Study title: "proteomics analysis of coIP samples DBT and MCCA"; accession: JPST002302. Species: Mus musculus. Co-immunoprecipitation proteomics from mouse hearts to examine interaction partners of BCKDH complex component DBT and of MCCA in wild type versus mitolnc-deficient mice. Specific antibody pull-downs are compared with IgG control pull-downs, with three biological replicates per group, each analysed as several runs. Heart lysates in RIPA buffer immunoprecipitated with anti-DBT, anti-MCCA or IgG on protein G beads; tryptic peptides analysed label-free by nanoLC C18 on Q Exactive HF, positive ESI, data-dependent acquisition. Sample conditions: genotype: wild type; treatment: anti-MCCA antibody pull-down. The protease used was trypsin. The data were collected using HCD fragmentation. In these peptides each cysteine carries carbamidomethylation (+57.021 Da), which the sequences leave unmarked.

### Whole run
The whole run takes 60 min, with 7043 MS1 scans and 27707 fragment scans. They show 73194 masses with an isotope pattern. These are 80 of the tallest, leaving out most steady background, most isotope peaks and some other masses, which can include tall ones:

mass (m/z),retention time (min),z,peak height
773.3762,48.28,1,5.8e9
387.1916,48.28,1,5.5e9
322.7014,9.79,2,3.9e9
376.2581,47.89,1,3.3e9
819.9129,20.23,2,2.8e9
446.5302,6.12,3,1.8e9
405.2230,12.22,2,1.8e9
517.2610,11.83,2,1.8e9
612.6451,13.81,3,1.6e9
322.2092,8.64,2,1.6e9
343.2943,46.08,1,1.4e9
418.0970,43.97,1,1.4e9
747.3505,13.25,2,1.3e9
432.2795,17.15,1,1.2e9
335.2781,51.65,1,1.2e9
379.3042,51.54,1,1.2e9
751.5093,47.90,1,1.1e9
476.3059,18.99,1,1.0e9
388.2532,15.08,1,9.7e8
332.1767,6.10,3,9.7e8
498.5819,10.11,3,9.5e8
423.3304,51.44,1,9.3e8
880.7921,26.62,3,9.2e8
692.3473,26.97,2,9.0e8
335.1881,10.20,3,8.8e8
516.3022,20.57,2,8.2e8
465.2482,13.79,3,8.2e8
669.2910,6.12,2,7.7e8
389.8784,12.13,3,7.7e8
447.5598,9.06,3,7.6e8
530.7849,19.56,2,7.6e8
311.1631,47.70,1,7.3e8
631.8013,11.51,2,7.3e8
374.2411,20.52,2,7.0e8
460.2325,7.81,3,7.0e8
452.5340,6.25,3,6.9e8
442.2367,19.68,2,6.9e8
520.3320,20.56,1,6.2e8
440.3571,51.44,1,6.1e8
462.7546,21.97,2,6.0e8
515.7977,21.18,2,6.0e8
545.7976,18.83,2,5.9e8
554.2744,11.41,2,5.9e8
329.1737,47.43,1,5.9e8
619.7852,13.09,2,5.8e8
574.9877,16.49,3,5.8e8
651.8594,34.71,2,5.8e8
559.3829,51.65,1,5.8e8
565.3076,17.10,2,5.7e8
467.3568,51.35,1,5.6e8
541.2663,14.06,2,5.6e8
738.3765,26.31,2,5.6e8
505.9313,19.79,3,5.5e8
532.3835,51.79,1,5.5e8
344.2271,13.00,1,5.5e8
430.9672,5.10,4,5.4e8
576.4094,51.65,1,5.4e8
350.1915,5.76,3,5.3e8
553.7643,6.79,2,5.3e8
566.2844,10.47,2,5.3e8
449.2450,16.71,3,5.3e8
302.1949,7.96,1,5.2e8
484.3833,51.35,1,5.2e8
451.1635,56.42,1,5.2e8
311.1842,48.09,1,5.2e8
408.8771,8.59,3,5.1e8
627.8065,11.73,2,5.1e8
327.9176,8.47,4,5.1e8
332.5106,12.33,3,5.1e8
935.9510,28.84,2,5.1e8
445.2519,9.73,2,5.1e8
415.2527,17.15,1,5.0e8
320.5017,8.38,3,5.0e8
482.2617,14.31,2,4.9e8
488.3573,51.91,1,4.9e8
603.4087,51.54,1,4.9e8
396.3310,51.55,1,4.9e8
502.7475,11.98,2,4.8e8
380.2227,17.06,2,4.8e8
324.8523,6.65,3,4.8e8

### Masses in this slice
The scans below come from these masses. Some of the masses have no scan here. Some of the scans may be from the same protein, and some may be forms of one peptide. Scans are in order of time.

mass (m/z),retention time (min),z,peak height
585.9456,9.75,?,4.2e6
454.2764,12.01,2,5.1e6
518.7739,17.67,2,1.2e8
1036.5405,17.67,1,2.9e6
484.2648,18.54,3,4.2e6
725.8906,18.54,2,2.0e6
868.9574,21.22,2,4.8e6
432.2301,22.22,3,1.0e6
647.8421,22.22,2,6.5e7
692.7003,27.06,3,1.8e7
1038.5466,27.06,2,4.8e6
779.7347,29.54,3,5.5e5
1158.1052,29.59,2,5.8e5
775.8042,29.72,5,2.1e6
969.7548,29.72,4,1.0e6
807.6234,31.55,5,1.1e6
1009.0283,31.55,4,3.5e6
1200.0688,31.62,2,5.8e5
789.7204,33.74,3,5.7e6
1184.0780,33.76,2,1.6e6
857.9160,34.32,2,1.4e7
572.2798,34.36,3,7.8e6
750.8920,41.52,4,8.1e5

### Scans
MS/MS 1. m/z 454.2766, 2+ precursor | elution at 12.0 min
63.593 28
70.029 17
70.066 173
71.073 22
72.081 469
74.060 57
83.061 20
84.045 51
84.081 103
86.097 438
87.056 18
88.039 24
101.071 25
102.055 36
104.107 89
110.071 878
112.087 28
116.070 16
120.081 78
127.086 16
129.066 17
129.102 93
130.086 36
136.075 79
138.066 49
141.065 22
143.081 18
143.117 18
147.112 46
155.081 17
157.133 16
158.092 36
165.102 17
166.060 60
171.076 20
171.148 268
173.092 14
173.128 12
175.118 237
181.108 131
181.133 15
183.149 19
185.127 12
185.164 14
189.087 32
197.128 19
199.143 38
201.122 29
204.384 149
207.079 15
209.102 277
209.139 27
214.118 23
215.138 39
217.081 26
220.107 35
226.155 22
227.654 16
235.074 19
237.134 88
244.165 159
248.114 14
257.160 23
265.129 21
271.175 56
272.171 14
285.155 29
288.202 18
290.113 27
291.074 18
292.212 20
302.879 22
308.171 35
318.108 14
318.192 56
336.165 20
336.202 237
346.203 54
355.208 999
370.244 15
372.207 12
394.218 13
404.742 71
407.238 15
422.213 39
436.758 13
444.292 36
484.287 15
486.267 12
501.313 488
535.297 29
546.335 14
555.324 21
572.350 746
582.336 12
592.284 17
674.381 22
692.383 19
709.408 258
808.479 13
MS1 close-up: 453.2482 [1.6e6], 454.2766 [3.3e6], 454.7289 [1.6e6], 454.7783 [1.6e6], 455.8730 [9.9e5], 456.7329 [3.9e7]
Peak identities: y1 175.118, y2 288.202, y4 444.292, y5 501.313, y6 572.350, y7 709.408, y7++ 355.208, y8 808.479, y8++ 404.742, b2 199.143, b3 336.202, b4 407.238, y1-NH3 158.092, y2-NH3 271.175, y3-NH3 370.244, y5-NH3 484.287, y6-NH3 555.324, y7-NH3 692.383, b2-H2O 181.133, b3-H2O 318.192, a2 171.148, int AG-CO 101.071, int AG 129.066, int HA-CO 181.108, int HA 209.102, int VH-CO 209.139, int GGV 214.118, int VH 237.134, int AGGV 285.155, int VHA 308.171, imm. V 72.081, imm. L/I 86.097, imm. H 110.071, imm. R-NH3 112.087
Proposed peptide: VVHAGGVIR (0.99)
Source protein: Titin (Ttn, A2ASS6)

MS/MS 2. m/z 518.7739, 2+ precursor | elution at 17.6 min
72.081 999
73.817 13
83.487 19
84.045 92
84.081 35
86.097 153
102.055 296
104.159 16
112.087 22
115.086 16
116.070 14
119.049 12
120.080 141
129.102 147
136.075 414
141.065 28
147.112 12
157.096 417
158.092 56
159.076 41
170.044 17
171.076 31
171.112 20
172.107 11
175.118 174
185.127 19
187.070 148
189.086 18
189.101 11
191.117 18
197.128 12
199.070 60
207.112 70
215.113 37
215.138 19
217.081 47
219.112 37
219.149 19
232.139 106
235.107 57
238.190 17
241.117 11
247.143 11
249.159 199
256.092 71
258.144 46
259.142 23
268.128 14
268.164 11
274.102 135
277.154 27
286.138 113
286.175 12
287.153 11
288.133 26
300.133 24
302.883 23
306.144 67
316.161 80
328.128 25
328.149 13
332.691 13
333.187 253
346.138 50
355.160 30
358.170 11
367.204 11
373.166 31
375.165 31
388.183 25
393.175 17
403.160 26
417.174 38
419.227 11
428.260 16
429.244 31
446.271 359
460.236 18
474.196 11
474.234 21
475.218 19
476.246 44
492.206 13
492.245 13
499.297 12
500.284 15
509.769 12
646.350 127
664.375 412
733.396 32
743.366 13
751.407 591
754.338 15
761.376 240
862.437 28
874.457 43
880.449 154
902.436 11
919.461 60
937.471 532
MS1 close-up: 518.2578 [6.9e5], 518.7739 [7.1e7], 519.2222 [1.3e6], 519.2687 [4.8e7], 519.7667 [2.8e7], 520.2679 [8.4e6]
Peak identities: y1 175.118, y2 232.139, y3 333.187, y4 446.271, y6 664.375, y6++ 332.691, y7 751.407, y8 880.449, y9 937.471, b2 157.096, b3 286.138, y1-NH3 158.092, y2-NH3 215.113, y3-NH3 316.161, y4-H2O 428.260, y4-NH3 429.244, y5-H2O 499.297, y5-NH3 500.284, y7-H2O 733.396, y7-H2O++ 367.204, y9-H2O 919.461, y9-H2O++ 460.236, b3-H2O 268.128, b4-H2O 355.160, a2 129.102, a3 258.144, parent-H2O++ 509.769, int TG-H2O 141.065, int TG 159.076, int AL 185.127, int GE 187.070, int ES-CO 189.086, int FA-CO 191.117, int LT-H2O 197.128, int ES-H2O 199.070, int SF-CO 207.112, int LT 215.138, int ES 217.081, int FA 219.112, int SF 235.107, int GES-H2O 256.092, int ALT-H2O 268.164, int GES 274.102, int ALT 286.175, int SFA-H2O 288.133, int SFA 306.144, int SFAL 419.227, imm. V 72.081, imm. E-H2O 84.045, imm. L/I 86.097, imm. E 102.055, imm. R-NH3 112.087, imm. F 120.080
Proposed peptide: VGESFALTGR (0.99)
Source protein: Titin (Ttn, A2ASS6)

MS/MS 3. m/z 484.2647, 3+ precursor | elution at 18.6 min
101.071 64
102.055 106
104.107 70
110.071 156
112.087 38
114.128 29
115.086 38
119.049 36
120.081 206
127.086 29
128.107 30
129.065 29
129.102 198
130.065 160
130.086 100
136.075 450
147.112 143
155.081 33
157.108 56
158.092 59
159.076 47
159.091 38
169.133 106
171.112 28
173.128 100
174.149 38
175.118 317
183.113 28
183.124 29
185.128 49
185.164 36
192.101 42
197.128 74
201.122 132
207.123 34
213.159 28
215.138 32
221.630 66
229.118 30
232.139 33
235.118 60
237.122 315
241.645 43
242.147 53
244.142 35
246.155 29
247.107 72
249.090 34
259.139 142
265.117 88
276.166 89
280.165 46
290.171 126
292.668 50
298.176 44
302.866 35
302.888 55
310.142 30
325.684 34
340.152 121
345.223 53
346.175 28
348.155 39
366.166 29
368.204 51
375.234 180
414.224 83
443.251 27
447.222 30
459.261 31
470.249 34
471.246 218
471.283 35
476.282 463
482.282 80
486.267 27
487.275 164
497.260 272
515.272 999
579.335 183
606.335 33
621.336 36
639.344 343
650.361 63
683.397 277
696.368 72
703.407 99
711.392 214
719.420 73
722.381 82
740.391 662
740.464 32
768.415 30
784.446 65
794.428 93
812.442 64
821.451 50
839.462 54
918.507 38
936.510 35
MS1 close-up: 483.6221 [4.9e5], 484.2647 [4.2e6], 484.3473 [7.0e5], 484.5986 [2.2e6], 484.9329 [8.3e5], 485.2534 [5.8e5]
Peak identities: y1 175.118, y2 276.166, y3 375.234, y4 476.282, y5 639.344, y6 740.391, y7 839.462, y8 936.510, b3 414.224, b4 515.272, b6 711.392, b7 812.442, y1-H2O 157.108, y1-NH3 158.092, y2-NH3 259.139, y5-H2O 621.336, y6-H2O 722.381, y7-H2O 821.451, y8-H2O 918.507, b4-H2O 497.260, b7-H2O 794.428, a4 487.275, a6 683.397, a7 784.446, int PV-CO 169.133, int VT-CO 173.128, int VT-H2O 183.113, int PV 197.128, int VT 201.122, int TY-CO 237.122, int TY-H2O 247.107, int TY 265.117, int TPV-H2O 280.165, int TPV 298.176, int TYT-H2O 348.155, int TYT 366.166, imm. R-NH3 112.087, imm. Y 136.075, imm. W 159.091
Proposed peptide: RAWTPVTYTVTR (0.99)
Source protein: Titin (Ttn, A2ASS6)

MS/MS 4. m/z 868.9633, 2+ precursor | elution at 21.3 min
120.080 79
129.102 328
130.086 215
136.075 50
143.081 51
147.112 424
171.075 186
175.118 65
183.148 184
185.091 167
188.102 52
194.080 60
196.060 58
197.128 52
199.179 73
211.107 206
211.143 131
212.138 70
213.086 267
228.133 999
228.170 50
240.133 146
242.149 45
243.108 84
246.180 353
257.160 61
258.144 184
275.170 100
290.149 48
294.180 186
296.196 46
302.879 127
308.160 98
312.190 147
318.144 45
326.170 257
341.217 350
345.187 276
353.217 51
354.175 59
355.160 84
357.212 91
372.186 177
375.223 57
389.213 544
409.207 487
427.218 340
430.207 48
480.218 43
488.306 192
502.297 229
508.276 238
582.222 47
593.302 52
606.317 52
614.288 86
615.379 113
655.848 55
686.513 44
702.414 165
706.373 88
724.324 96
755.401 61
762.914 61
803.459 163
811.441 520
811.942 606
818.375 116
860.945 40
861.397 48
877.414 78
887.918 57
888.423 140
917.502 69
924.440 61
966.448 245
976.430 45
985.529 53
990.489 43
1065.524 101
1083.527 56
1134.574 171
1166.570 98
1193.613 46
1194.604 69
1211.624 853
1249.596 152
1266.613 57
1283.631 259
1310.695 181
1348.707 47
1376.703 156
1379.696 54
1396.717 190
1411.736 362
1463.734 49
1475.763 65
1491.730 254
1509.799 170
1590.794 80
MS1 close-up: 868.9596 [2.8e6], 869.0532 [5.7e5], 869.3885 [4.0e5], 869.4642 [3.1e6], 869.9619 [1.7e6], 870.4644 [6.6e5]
Peak identities: y1 147.112, y2 246.180, y3 375.223, y4 488.306, y8 985.529, y10 1211.624, y10++ 606.317, y11 1310.695, y11++ 655.848, y12 1411.736, y12++ 706.373, y13++ 762.914, y14++ 811.441, b2 213.086, b3 326.170, b4 427.218, b10 1134.574, b11 1249.596, b13 1491.730, b14 1590.794, y1-H2O 129.102, y1-NH3 130.086, y2-H2O 228.170, y3-H2O 357.212, y10-H2O 1193.613, y10-NH3 1194.604, b3-H2O 308.160, b4-H2O 409.207, b5-H2O 508.276, a2 185.091, a13 1463.734, int PIT-H2O 294.180, int PIT 312.190, int PERPED 724.324, y14++ M+1 811.942
Proposed peptide: DPITVPERPEDLEVK (0.90)
Source protein: Titin (Ttn, A2ASS6)

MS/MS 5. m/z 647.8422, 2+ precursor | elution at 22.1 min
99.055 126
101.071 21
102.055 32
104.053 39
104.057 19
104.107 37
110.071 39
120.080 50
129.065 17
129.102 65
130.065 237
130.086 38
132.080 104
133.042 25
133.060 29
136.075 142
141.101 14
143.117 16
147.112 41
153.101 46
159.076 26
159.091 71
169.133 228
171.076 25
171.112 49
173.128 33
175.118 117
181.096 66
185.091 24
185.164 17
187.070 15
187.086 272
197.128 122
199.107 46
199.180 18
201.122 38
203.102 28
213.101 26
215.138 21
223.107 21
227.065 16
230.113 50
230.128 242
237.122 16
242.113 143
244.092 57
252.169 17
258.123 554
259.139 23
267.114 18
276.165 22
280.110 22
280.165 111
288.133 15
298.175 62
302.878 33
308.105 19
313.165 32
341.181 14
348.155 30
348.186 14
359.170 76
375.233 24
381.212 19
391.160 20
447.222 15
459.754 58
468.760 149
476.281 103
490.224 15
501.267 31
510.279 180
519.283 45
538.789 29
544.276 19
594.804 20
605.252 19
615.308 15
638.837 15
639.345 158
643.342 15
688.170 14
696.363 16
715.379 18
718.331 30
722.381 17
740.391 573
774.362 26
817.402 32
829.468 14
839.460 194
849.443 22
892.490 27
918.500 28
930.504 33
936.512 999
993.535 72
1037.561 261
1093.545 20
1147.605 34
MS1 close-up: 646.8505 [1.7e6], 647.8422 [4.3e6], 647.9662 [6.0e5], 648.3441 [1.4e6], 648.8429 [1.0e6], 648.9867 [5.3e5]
Compared with scan 3, the neutral mass is about 156.10 Da lighter. Recurring here: scan 3's y1, y2, y3, y4, y5, y6, y7 and y8. Moved by the same mass: scan 3's b3 to 258.123 (b2 here), b4 to 359.170 (b3 here).
Peak identities: y1 175.118, y2 276.165, y3 375.233, y4 476.281, y5 639.345, y6 740.391, y7 839.460, y8 936.512, y8++ 468.760, y9 1037.561, y9++ 519.283, b2 258.123, b3 359.170, y2-NH3 259.139, y6-H2O 722.381, y8-H2O 918.500, y8-H2O++ 459.754, y9-H2O++ 510.279, a2 230.128, parent-H2O++ 638.837, int PV-CO 169.133, int TP-CO 171.112, int VT-CO 173.128, int TP-H2O 181.096, int PV 197.128, int TP 199.107, int VT 201.122, int TPV-H2O 280.165, int WT 288.133, int TPV 298.175, imm. Y 136.075, imm. W 159.091
Proposed peptide: AWTPVTYTVTR (0.99)
Source protein: Titin (Ttn, A2ASS6)

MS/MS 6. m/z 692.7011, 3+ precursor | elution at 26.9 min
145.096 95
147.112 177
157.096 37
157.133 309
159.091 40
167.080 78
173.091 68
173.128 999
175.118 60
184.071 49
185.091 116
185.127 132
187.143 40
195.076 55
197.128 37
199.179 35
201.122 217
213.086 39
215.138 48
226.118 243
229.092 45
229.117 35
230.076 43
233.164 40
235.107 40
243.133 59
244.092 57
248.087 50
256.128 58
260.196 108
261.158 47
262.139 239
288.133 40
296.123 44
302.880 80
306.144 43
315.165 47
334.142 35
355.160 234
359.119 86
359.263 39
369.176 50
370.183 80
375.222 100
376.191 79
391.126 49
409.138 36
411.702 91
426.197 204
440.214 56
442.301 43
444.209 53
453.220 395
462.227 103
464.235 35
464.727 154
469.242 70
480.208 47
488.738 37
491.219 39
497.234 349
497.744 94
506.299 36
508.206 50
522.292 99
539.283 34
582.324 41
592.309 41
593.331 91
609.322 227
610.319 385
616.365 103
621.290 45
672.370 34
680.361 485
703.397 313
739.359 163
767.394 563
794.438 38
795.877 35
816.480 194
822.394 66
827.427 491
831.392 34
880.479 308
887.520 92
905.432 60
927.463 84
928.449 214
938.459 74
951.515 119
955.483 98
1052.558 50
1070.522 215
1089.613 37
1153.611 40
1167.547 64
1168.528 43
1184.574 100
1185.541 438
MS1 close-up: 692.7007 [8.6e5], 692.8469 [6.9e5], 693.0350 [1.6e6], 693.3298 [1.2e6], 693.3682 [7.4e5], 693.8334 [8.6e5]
Peak identities: y1 147.112, y2 260.196, y3 359.263, y4 506.299, y5 593.331, y6 680.361, y7 767.394, y8 880.479, y9 951.515, y10 1052.558, y11 1153.611, b2 185.127, b5 539.283, b6 610.319, b8 794.438, y4-CH4SO 442.301, y6-CH4SO 616.365, y7-CH4SO 703.397, y8-CH4SO 816.480, y9-CH4SO 887.520, y11-CH4SO 1089.613, b6-H2O 592.309, a2 157.133, a6 582.324, int SM(ox)V 334.142, int PQE 355.160, int SSSM(ox) 409.138, int PQEA 426.197, int PQEAA 497.234
Proposed peptide: ALPQEAAIETTAISSSM(ox)VIK (0.99)
Source protein: Titin (Ttn, A2ASS6)
Another precursor seems to contribute: SLNNQFASFIDK [z=2] - b2 201.122, y2 262.139, b3 315.165, y3 375.222, y4 522.292, y5 609.322, y7 827.427, y8 955.483

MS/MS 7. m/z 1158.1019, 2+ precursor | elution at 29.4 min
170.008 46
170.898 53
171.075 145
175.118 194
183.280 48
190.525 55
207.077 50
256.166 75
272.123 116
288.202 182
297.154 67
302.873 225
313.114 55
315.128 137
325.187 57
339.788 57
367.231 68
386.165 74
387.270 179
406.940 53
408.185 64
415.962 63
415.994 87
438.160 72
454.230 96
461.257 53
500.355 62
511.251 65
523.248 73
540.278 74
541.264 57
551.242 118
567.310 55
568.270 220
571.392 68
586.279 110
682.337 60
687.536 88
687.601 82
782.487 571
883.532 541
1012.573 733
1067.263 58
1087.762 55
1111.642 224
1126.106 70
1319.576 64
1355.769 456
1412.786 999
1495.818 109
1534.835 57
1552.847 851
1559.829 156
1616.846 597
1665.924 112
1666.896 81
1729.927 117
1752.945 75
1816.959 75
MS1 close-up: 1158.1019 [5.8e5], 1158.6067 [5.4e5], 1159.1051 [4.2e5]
Peak identities: y1 175.118, y2 288.202, y3 387.270, y4 500.355, y5 571.392, y7 782.487, y8 883.532, y9 1012.573, y10 1111.642, y12 1355.769, y13 1412.786, y14 1559.829, y15 1616.846, y16 1729.927, y17 1816.959, b3 256.166, b6 586.279, y14-CH4SO 1495.818, y15-CH4SO 1552.847, y16-CH4SO 1665.924, b6-H2O 568.270, b7-NH3 682.337, parent-CH4SO++ 1126.106, int AAE 272.123, int AEN 315.128, int AAEN 386.165
Proposed peptide: IAAENSIGM(ox)GPFVETPNALVIR (0.99)
Source protein: Titin (Ttn, A2ASS6)

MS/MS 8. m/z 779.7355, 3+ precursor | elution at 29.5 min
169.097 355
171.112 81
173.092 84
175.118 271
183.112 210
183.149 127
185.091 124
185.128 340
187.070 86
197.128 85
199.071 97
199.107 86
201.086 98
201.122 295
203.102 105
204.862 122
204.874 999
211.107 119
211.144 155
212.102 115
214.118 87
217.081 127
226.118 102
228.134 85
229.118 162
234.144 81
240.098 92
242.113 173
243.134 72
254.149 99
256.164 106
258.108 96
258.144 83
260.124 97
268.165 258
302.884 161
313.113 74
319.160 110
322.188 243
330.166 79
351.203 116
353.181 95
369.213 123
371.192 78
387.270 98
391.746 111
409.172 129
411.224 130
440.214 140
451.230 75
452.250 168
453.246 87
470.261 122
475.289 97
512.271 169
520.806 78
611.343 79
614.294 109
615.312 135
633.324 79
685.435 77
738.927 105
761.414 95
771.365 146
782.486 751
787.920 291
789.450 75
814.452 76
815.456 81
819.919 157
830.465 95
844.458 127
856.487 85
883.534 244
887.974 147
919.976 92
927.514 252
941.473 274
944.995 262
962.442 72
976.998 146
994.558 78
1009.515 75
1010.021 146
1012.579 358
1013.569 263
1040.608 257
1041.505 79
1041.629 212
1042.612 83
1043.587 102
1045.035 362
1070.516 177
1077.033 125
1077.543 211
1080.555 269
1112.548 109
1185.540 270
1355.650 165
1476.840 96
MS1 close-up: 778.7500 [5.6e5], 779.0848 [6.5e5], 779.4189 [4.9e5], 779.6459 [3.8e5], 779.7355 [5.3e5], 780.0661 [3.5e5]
Relative to scan 7, the neutral mass is about 22.00 Da heavier. The peaks in common include that scan's b3, y1, y3, y7 and y8.
Peak identities: y1 175.118, y3 387.270, y6 685.435, y7 782.486, y7++ 391.746, y8 883.534, y15++ 819.919, y17++ 919.976, y18++ 976.998, y20++ 1077.033, y21++ 1112.548, b2 185.128, b3 256.164, y15-CH4SO++ 787.920, y17-CH4SO++ 887.974, y18-CH4SO++ 944.995, y20-CH4SO++ 1045.035, y21-CH4SO++ 1080.555, y20++ M+1 1077.543
Proposed peptide: IAAENSIGM(ox)GPFVETPNALVIR + a sodium ion in place of a proton (+21.982 Da) (site open) (0.85); or IAAENSIGMGP(ox)FVETPNALVIR + a sodium ion in place of a proton (+21.982 Da) (site open) (0.05)
Source protein: Titin (Ttn, A2ASS6)

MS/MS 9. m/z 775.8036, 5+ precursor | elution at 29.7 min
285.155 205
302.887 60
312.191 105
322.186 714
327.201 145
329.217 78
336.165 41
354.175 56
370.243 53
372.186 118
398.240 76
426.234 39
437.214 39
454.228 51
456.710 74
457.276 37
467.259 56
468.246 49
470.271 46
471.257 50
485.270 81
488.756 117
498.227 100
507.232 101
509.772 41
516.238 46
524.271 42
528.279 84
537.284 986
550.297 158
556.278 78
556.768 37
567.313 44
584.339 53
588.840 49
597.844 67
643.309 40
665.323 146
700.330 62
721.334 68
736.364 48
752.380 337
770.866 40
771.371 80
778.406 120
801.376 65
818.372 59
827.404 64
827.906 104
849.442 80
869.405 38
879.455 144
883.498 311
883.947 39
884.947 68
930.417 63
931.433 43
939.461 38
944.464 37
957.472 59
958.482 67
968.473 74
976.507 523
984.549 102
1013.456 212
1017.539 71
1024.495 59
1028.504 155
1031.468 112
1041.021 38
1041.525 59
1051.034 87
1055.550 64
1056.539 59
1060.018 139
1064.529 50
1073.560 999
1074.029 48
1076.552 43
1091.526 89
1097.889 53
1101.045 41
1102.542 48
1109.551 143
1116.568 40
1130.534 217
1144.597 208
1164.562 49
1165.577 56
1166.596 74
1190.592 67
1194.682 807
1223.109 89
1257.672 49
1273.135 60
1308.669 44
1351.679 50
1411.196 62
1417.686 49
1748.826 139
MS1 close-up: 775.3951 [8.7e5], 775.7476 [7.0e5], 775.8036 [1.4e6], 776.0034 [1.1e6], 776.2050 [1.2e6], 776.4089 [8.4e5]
Peak identities: y2 322.186, y3 437.214, y4 550.297, y5 665.323, y6 778.406, y7 879.455, y8 976.507, y8++ 488.756, y9 1073.560, y9++ 537.284, y10 1144.597, y11 1257.672, y18++ 1051.034, y24++ 1411.196, y28+++ 1064.529, b5 471.257, b6 584.339, y9-H2O 1055.550, y9-NH3 1056.539, y9-H2O++ 528.279, b5-NH3 454.228, b6-NH3 567.313, int AVN 285.155, int PIT 312.191, int VNI 327.201, int SAVN 372.186, int AVNI 398.240, int PPTLD 524.271, int PSFCTK 721.334
Proposed peptide: VSAVNIVGQGKPSFCTKPITCKDELAPPTLDLDFR with an M+1 precursor (0.90)
Source protein: Titin (Ttn, A2ASS6)

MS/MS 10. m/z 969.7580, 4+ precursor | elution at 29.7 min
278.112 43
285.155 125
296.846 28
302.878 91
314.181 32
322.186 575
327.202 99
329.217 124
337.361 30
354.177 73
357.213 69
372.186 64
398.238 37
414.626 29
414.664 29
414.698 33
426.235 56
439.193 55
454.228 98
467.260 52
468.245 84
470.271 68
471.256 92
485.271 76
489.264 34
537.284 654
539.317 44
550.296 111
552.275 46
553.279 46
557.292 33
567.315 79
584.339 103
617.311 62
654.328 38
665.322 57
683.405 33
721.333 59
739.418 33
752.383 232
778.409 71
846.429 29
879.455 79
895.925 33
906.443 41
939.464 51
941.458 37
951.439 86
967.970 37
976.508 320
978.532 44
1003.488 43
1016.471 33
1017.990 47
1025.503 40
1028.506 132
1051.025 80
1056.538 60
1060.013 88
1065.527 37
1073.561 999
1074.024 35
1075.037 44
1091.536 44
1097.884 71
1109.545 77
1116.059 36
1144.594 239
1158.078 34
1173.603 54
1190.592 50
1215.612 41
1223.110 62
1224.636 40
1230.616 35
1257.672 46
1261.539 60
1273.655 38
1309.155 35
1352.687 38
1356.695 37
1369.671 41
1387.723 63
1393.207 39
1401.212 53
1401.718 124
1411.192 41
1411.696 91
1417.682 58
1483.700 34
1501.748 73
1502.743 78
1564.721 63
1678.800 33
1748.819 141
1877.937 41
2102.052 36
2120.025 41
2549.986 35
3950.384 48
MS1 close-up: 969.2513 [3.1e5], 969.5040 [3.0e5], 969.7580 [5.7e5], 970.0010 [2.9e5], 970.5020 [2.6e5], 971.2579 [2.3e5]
Peak identities: y2 322.186, y4 550.296, y5 665.322, y6 778.409, y7 879.455, y8 976.508, y9 1073.561, y9++ 537.284, y10 1144.594, y11 1257.672, y13 1501.748, y18++ 1051.025, y24++ 1411.192, b4 357.213, b5 471.256, b6 584.339, b7 683.405, b24++ 1309.155, b26++ 1401.212, y9-NH3 1056.538, b5-NH3 454.228, b6-NH3 567.315, b25-H2O++ 1356.695, a4 329.217, int AVN 285.155, int QGK 314.181, int VNI 327.202, int SAVN 372.186, int AVNI 398.238, int PSFCTK 721.333, b26++ M+1 1401.718, y24++ M+1 1411.696, y13 M+1 1502.743
Proposed peptide: VSAVNIVGQGKPSFCTKPITCKDELAPPTLDLDFR with an M+2 precursor (0.90)
Source protein: Titin (Ttn, A2ASS6)

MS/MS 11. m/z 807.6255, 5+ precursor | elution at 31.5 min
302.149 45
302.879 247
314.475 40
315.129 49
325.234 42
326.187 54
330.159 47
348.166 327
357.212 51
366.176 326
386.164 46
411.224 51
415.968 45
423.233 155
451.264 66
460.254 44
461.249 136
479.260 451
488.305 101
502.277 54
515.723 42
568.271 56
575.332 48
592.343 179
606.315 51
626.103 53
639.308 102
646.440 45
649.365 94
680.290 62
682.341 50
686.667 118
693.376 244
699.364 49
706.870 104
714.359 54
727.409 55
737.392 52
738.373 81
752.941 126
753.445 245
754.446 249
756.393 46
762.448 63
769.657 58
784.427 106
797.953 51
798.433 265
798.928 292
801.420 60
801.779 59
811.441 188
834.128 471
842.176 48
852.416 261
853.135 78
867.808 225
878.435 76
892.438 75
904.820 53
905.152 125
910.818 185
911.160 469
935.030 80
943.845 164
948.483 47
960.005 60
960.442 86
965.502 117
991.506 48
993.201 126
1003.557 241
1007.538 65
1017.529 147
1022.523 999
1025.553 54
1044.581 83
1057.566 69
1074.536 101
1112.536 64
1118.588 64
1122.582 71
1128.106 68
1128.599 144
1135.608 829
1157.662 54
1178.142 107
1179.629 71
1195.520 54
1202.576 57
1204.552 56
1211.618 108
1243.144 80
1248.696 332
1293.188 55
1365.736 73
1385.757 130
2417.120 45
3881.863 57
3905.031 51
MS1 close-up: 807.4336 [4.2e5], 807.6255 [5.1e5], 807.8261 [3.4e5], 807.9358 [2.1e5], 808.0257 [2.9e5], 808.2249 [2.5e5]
Peak identities: y4 488.305, y10 1211.618, y10++ 606.315, y14++ 811.441, y17++ 1003.557, y21+++ 801.779, y22+++ 834.128, y23+++ 867.808, y24++ 1365.736, y24+++ 910.818, y25+++ 943.845, b7 699.364, b8 756.393, b10 960.442, b12 1204.552, y3-H2O 357.212, y6-H2O 714.359, y18-NH3++ 1044.581, b6-H2O 568.271, b7-NH3 682.341, b8-H2O 738.373, y24+++ M+1 911.160
Proposed peptide: IAAENSIGM(ox)GPFVETPNALVIRDPITVPERPEDLEVK with an M+1 precursor (0.85); or another sequence or form (0.15)
Source protein: Titin (Ttn, A2ASS6)

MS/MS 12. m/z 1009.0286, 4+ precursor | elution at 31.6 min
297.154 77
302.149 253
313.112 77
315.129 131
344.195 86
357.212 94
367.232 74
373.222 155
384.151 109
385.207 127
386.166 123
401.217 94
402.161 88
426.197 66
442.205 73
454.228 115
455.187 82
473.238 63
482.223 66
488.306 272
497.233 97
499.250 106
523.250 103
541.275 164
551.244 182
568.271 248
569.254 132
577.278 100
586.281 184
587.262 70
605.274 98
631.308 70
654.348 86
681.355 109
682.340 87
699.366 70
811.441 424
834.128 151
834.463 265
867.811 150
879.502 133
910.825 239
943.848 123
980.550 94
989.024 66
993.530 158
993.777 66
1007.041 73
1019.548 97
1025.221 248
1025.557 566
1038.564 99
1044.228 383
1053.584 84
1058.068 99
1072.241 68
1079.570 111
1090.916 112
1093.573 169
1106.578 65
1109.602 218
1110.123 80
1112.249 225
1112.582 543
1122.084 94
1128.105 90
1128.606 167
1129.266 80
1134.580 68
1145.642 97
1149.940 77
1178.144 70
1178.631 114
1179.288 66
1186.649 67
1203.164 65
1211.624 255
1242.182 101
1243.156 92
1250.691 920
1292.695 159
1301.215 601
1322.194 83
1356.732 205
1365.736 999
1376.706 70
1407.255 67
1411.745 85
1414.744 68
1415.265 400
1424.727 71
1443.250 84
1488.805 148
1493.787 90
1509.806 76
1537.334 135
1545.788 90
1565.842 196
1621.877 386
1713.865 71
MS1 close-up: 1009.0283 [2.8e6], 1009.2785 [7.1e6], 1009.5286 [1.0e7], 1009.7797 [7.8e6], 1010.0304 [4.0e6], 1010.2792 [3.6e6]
Compared with scan 4, the neutral mass is about 2296.17 Da heavier. Recurring here: that scan's y4, y10, y12 and y14++.
Peak identities: y4 488.306, y10 1211.624, y12 1411.745, y14 1621.877, y14++ 811.441, y22++ 1250.691, y22+++ 834.128, y23++ 1301.215, y23+++ 867.811, y24++ 1365.736, y24+++ 910.825, y25++ 1415.265, y25+++ 943.848, y26++ 1488.805, y27++ 1537.334, y27+++ 1025.221, y28++ 1565.842, y28+++ 1044.228, y30+++ 1112.249, y31+++ 1149.940, b4 385.207, b5 499.250, b6 586.281, b7 699.366, y3-H2O 357.212, y22-NH3++ 1242.182, y24-H2O++ 1356.732, b5-NH3 482.223, b6-H2O 568.271, b6-NH3 569.254, b7-H2O 681.355, b7-NH3 682.340, int GPF 302.149, int AEN 315.129, int PFV 344.195, int AAEN 386.166, int GPFV 401.217, int AENS 402.161, int PFVE 473.238, y22+++ M+1 834.463, y27+++ M+1 1025.557, y30+++ M+1 1112.582
Proposed peptide: IAAENSIGM(ox)GPFVETPNALVIRDPITVPERPEDLEVK (0.90)
Source protein: Titin (Ttn, A2ASS6)

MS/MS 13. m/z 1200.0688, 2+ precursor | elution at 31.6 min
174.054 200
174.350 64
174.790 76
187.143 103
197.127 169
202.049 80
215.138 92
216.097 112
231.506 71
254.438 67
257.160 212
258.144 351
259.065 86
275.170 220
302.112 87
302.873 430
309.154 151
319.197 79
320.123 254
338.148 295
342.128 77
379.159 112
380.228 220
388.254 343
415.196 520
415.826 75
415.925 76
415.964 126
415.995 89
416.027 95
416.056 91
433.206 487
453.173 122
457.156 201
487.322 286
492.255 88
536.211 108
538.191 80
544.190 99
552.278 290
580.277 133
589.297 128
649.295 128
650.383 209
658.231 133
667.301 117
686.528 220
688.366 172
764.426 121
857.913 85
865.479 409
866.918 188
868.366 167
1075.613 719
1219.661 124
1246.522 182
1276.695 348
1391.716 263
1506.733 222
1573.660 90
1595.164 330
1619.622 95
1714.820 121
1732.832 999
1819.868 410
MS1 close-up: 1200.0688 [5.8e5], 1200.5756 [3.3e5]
Peak identities: y2 275.170, y3 388.254, y4 487.322, y5 650.383, y6 764.426, y7 865.479, y9 1075.613, y11 1219.661, y12 1276.695, y13 1391.716, y14 1506.733, y16 1732.832, y16++ 866.918, y17 1819.868, b2 215.138, b3 433.206, b4 580.277, b5 667.301, y2-H2O 257.160, y2-NH3 258.144, y16-H2O 1714.820, y16-H2O++ 857.913, b2-H2O 197.127, b3-H2O 415.196, b5-H2O 649.295, a2 187.143, a4 552.278, int TN 216.097, int TW(diox)-H2O 302.112, int TW(diox) 320.123, int PED 342.128, int TNY 379.159, int W(diox)FS 453.173, int PEDD 457.156, int PITNY 589.297, int PITNYV 688.366
Proposed peptide: LTW(diox)FSPEDDGGSPITNYVIQK (0.90)
Source protein: Titin (Ttn, A2ASS6)

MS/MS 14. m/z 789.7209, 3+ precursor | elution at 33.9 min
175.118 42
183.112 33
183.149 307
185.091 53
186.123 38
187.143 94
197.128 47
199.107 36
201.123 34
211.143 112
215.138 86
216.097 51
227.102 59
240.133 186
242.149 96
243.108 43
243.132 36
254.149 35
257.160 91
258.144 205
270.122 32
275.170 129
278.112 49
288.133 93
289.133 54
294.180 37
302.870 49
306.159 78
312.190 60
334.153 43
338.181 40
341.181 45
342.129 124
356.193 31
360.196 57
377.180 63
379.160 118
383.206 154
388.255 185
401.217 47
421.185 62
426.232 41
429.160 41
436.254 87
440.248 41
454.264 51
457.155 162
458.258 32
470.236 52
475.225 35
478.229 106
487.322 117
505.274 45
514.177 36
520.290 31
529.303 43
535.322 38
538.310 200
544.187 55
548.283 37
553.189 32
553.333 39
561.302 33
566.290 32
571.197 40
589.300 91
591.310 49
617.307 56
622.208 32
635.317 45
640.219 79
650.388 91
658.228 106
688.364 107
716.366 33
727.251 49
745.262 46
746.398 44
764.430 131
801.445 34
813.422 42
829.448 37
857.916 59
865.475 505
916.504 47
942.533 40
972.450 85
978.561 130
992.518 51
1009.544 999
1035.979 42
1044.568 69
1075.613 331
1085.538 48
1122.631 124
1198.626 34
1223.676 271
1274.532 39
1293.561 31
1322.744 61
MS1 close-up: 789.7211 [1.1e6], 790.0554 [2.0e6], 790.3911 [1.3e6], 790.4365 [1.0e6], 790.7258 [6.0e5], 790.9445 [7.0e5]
Against scan 13, the neutral mass is about 31.98 Da lighter. Recurring here: that scan's b2, y2, y3, y4, y5, y6, y7 and y9. Shifted by that mass: scan 13's b3 to 401.217, b4 to 548.283, b5 to 635.317.
Peak identities: y2 275.170, y3 388.255, y4 487.322, y5 650.388, y6 764.430, y7 865.475, y8 978.561, y9 1075.613, y9++ 538.310, b2 215.138, b3 401.217, b4 548.283, b5 635.317, y2-H2O 257.160, y2-NH3 258.144, y9-H2O++ 529.303, y16-H2O++ 857.916, b2-H2O 197.128, b3-H2O 383.206, b5-H2O 617.307, b12-H2O 1274.532, a2 187.143, a4 520.290, int PIT-H2O 294.180, int PIT 312.190, int PED 342.129, int NYV 377.180, int TNY 379.160, int WFS 421.185, int PITN 426.232, int SPED 429.160, int PEDD 457.155, int TNYV 478.229, int PEDDG 514.177, int PEDDGG 571.197, int PITNY 589.300, int PITNYV 688.364
Proposed peptide: LTWFSPEDDGGSPITNYVIQK (0.99)
Source protein: Titin (Ttn, A2ASS6)

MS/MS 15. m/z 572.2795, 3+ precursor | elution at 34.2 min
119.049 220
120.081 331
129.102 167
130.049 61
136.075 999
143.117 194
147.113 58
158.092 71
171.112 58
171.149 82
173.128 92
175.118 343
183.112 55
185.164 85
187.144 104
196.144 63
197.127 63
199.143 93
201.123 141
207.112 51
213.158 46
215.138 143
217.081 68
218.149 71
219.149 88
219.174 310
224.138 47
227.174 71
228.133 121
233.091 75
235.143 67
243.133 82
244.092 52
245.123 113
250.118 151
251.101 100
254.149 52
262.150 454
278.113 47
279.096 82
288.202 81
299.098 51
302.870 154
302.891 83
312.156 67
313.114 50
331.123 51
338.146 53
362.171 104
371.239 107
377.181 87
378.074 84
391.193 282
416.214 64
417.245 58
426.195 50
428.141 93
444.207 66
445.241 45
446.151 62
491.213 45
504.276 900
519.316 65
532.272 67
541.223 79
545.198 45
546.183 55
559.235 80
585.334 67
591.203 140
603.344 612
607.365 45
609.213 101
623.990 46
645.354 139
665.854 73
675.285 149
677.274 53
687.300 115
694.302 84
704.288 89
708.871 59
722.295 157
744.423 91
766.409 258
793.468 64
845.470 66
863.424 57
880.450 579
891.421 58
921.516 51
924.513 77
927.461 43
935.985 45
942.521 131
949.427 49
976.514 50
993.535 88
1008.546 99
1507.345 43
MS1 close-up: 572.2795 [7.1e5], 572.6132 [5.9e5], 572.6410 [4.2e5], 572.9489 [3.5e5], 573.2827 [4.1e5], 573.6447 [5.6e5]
Peak identities: y1 175.118, y2 262.150, y3 391.193, y4 504.276, y5 603.344, y6 766.409, y7 880.450, y8 993.535, b2 279.096, b6 609.213, b7 722.295, b9 949.427, y1-NH3 158.092, y2-NH3 245.123, y5-H2O 585.334, y7-NH3 863.424, y8-NH3 976.514, b6-H2O 591.203, b7-H2O 704.288, a2 251.101, a7 694.302, int VL-CO 185.164, int VL 213.158, int EI-CO 215.138, int SE 217.081, int II 227.174, int IN 228.133, int EI 243.133, int NY-CO 250.118, int NY 278.113, int GGSE 331.123, int NYV 377.181, imm. Y 136.075
Proposed peptide: YDGGSEIINYVLESR (0.99)
Source protein: Titin (Ttn, A2ASS6)
Another precursor seems to contribute: AVFVDLEPTVIDEIR [z=3] - b2 171.112, y2 288.202, y3 417.245, b5 532.272, y5 645.354, y6 744.423, y7 845.470, y8 942.521

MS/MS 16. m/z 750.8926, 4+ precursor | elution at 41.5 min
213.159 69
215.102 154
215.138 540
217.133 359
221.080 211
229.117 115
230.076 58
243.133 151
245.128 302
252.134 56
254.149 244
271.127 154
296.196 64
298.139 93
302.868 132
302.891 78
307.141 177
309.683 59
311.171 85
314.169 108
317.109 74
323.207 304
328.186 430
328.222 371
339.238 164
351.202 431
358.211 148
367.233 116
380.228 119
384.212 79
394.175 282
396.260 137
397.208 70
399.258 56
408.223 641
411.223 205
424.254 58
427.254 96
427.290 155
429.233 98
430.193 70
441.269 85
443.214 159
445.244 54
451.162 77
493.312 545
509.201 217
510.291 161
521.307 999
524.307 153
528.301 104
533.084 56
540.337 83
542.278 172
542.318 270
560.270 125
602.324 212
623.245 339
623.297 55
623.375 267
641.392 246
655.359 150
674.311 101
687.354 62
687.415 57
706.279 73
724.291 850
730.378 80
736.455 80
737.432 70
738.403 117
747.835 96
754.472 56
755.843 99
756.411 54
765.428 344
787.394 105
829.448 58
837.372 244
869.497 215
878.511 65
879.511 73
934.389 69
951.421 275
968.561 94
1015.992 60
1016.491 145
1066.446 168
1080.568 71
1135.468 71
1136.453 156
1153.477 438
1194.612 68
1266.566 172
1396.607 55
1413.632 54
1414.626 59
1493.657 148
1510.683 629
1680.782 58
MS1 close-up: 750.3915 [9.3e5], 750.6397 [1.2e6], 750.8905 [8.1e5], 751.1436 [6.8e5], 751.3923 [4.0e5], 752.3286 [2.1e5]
Peak identities: y2 307.141, y3 394.175, y4 509.201, y5 623.245, y6 724.291, y7 837.372, y8 951.421, y9 1066.446, y10 1153.477, y11 1266.566, y12 1413.632, y13 1510.683, y13++ 755.843, y15 1680.782, y19++ 1015.992, b2 215.138, b3 328.222, b4 427.290, b5 542.318, b6 641.392, b7 754.472, b8 869.497, b9 968.561, y6-H2O 706.279, y8-NH3 934.389, y10-H2O 1135.468, y10-NH3 1136.453, y12-NH3 1396.607, y13-NH3 1493.657, b5-H2O 524.307, b6-H2O 623.375, b7-H2O 736.455, int IV 213.159, int VD 215.102, int PF-CO 217.133, int LD 229.117, int DN 230.076, int PF 245.128, int PGP 252.134, int VPG 254.149, int GPVG 311.171, int VDV 314.169, int SDN 317.109, int IVD 328.186, int VPGP 351.202, int IPF 358.211, int PVGI 367.233, int PGPVG 408.223, int IVDV 427.254, int LSDN 430.193, int IIVD 441.269, int DVLD 443.214, int PFLS 445.244, int PGPVGI 521.307, int PFLSD 560.270, int PFLSDN 674.311, y19++ M+1 1016.491, y12 M+1 1414.626
Proposed peptide: TIIVDVLDVPGPVGIPFLSDNLTNDSCK with an M+2 precursor (0.99)
Source protein: Titin (Ttn, A2ASS6)

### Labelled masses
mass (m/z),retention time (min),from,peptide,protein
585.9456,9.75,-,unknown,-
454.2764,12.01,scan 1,VVHAGGVIR,Ttn
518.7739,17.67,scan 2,VGESFALTGR,Ttn
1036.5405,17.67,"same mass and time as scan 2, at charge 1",VGESFALTGR,Ttn
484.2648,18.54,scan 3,RAWTPVTYTVTR,Ttn
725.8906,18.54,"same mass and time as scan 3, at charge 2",RAWTPVTYTVTR,Ttn
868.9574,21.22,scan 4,DPITVPERPEDLEVK,Ttn
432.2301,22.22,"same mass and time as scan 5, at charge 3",AWTPVTYTVTR,Ttn
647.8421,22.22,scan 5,AWTPVTYTVTR,Ttn
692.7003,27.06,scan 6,ALPQEAAIETTAISSSM(ox)VIK,Ttn
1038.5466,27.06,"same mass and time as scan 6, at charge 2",ALPQEAAIETTAISSSM(ox)VIK,Ttn
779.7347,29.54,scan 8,"IAAENSIGM(ox)GPFVETPNALVIR and a sodium ion in place of a proton (+21.982 Da), position not fixed by the fragments (site uncertain)",Ttn
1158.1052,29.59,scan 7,IAAENSIGM(ox)GPFVETPNALVIR,Ttn
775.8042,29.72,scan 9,VSAVNIVGQGKPSFCTKPITCKDELAPPTLDLDFR with an M+1 precursor,Ttn
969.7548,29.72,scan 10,VSAVNIVGQGKPSFCTKPITCKDELAPPTLDLDFR with an M+2 precursor,Ttn
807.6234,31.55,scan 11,IAAENSIGM(ox)GPFVETPNALVIRDPITVPERPEDLEVK with an M+1 precursor,Ttn
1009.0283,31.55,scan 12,IAAENSIGM(ox)GPFVETPNALVIRDPITVPERPEDLEVK,Ttn
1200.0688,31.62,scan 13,LTW(diox)FSPEDDGGSPITNYVIQK,Ttn
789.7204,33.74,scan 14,LTWFSPEDDGGSPITNYVIQK,Ttn
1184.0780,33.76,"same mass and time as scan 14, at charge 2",LTWFSPEDDGGSPITNYVIQK,Ttn
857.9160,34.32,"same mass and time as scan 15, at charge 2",YDGGSEIINYVLESR,Ttn
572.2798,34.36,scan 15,YDGGSEIINYVLESR,Ttn
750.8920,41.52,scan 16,TIIVDVLDVPGPVGIPFLSDNLTNDSCK with an M+2 precursor,Ttn

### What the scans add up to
- Scans 1, 2, 3, 4, 5, 6, 7, 8, 9, 10, 11, 12, 13, 14, 15 and 16: 12 peptides of Titin (Ttn, A2ASS6). These scans cover residues 18324-18332, 18353-18372, 18396-18444, 18450-18461, 18479-18515, 18531-18545, 18580-18614 and 18621-18630 of its 35213 residues.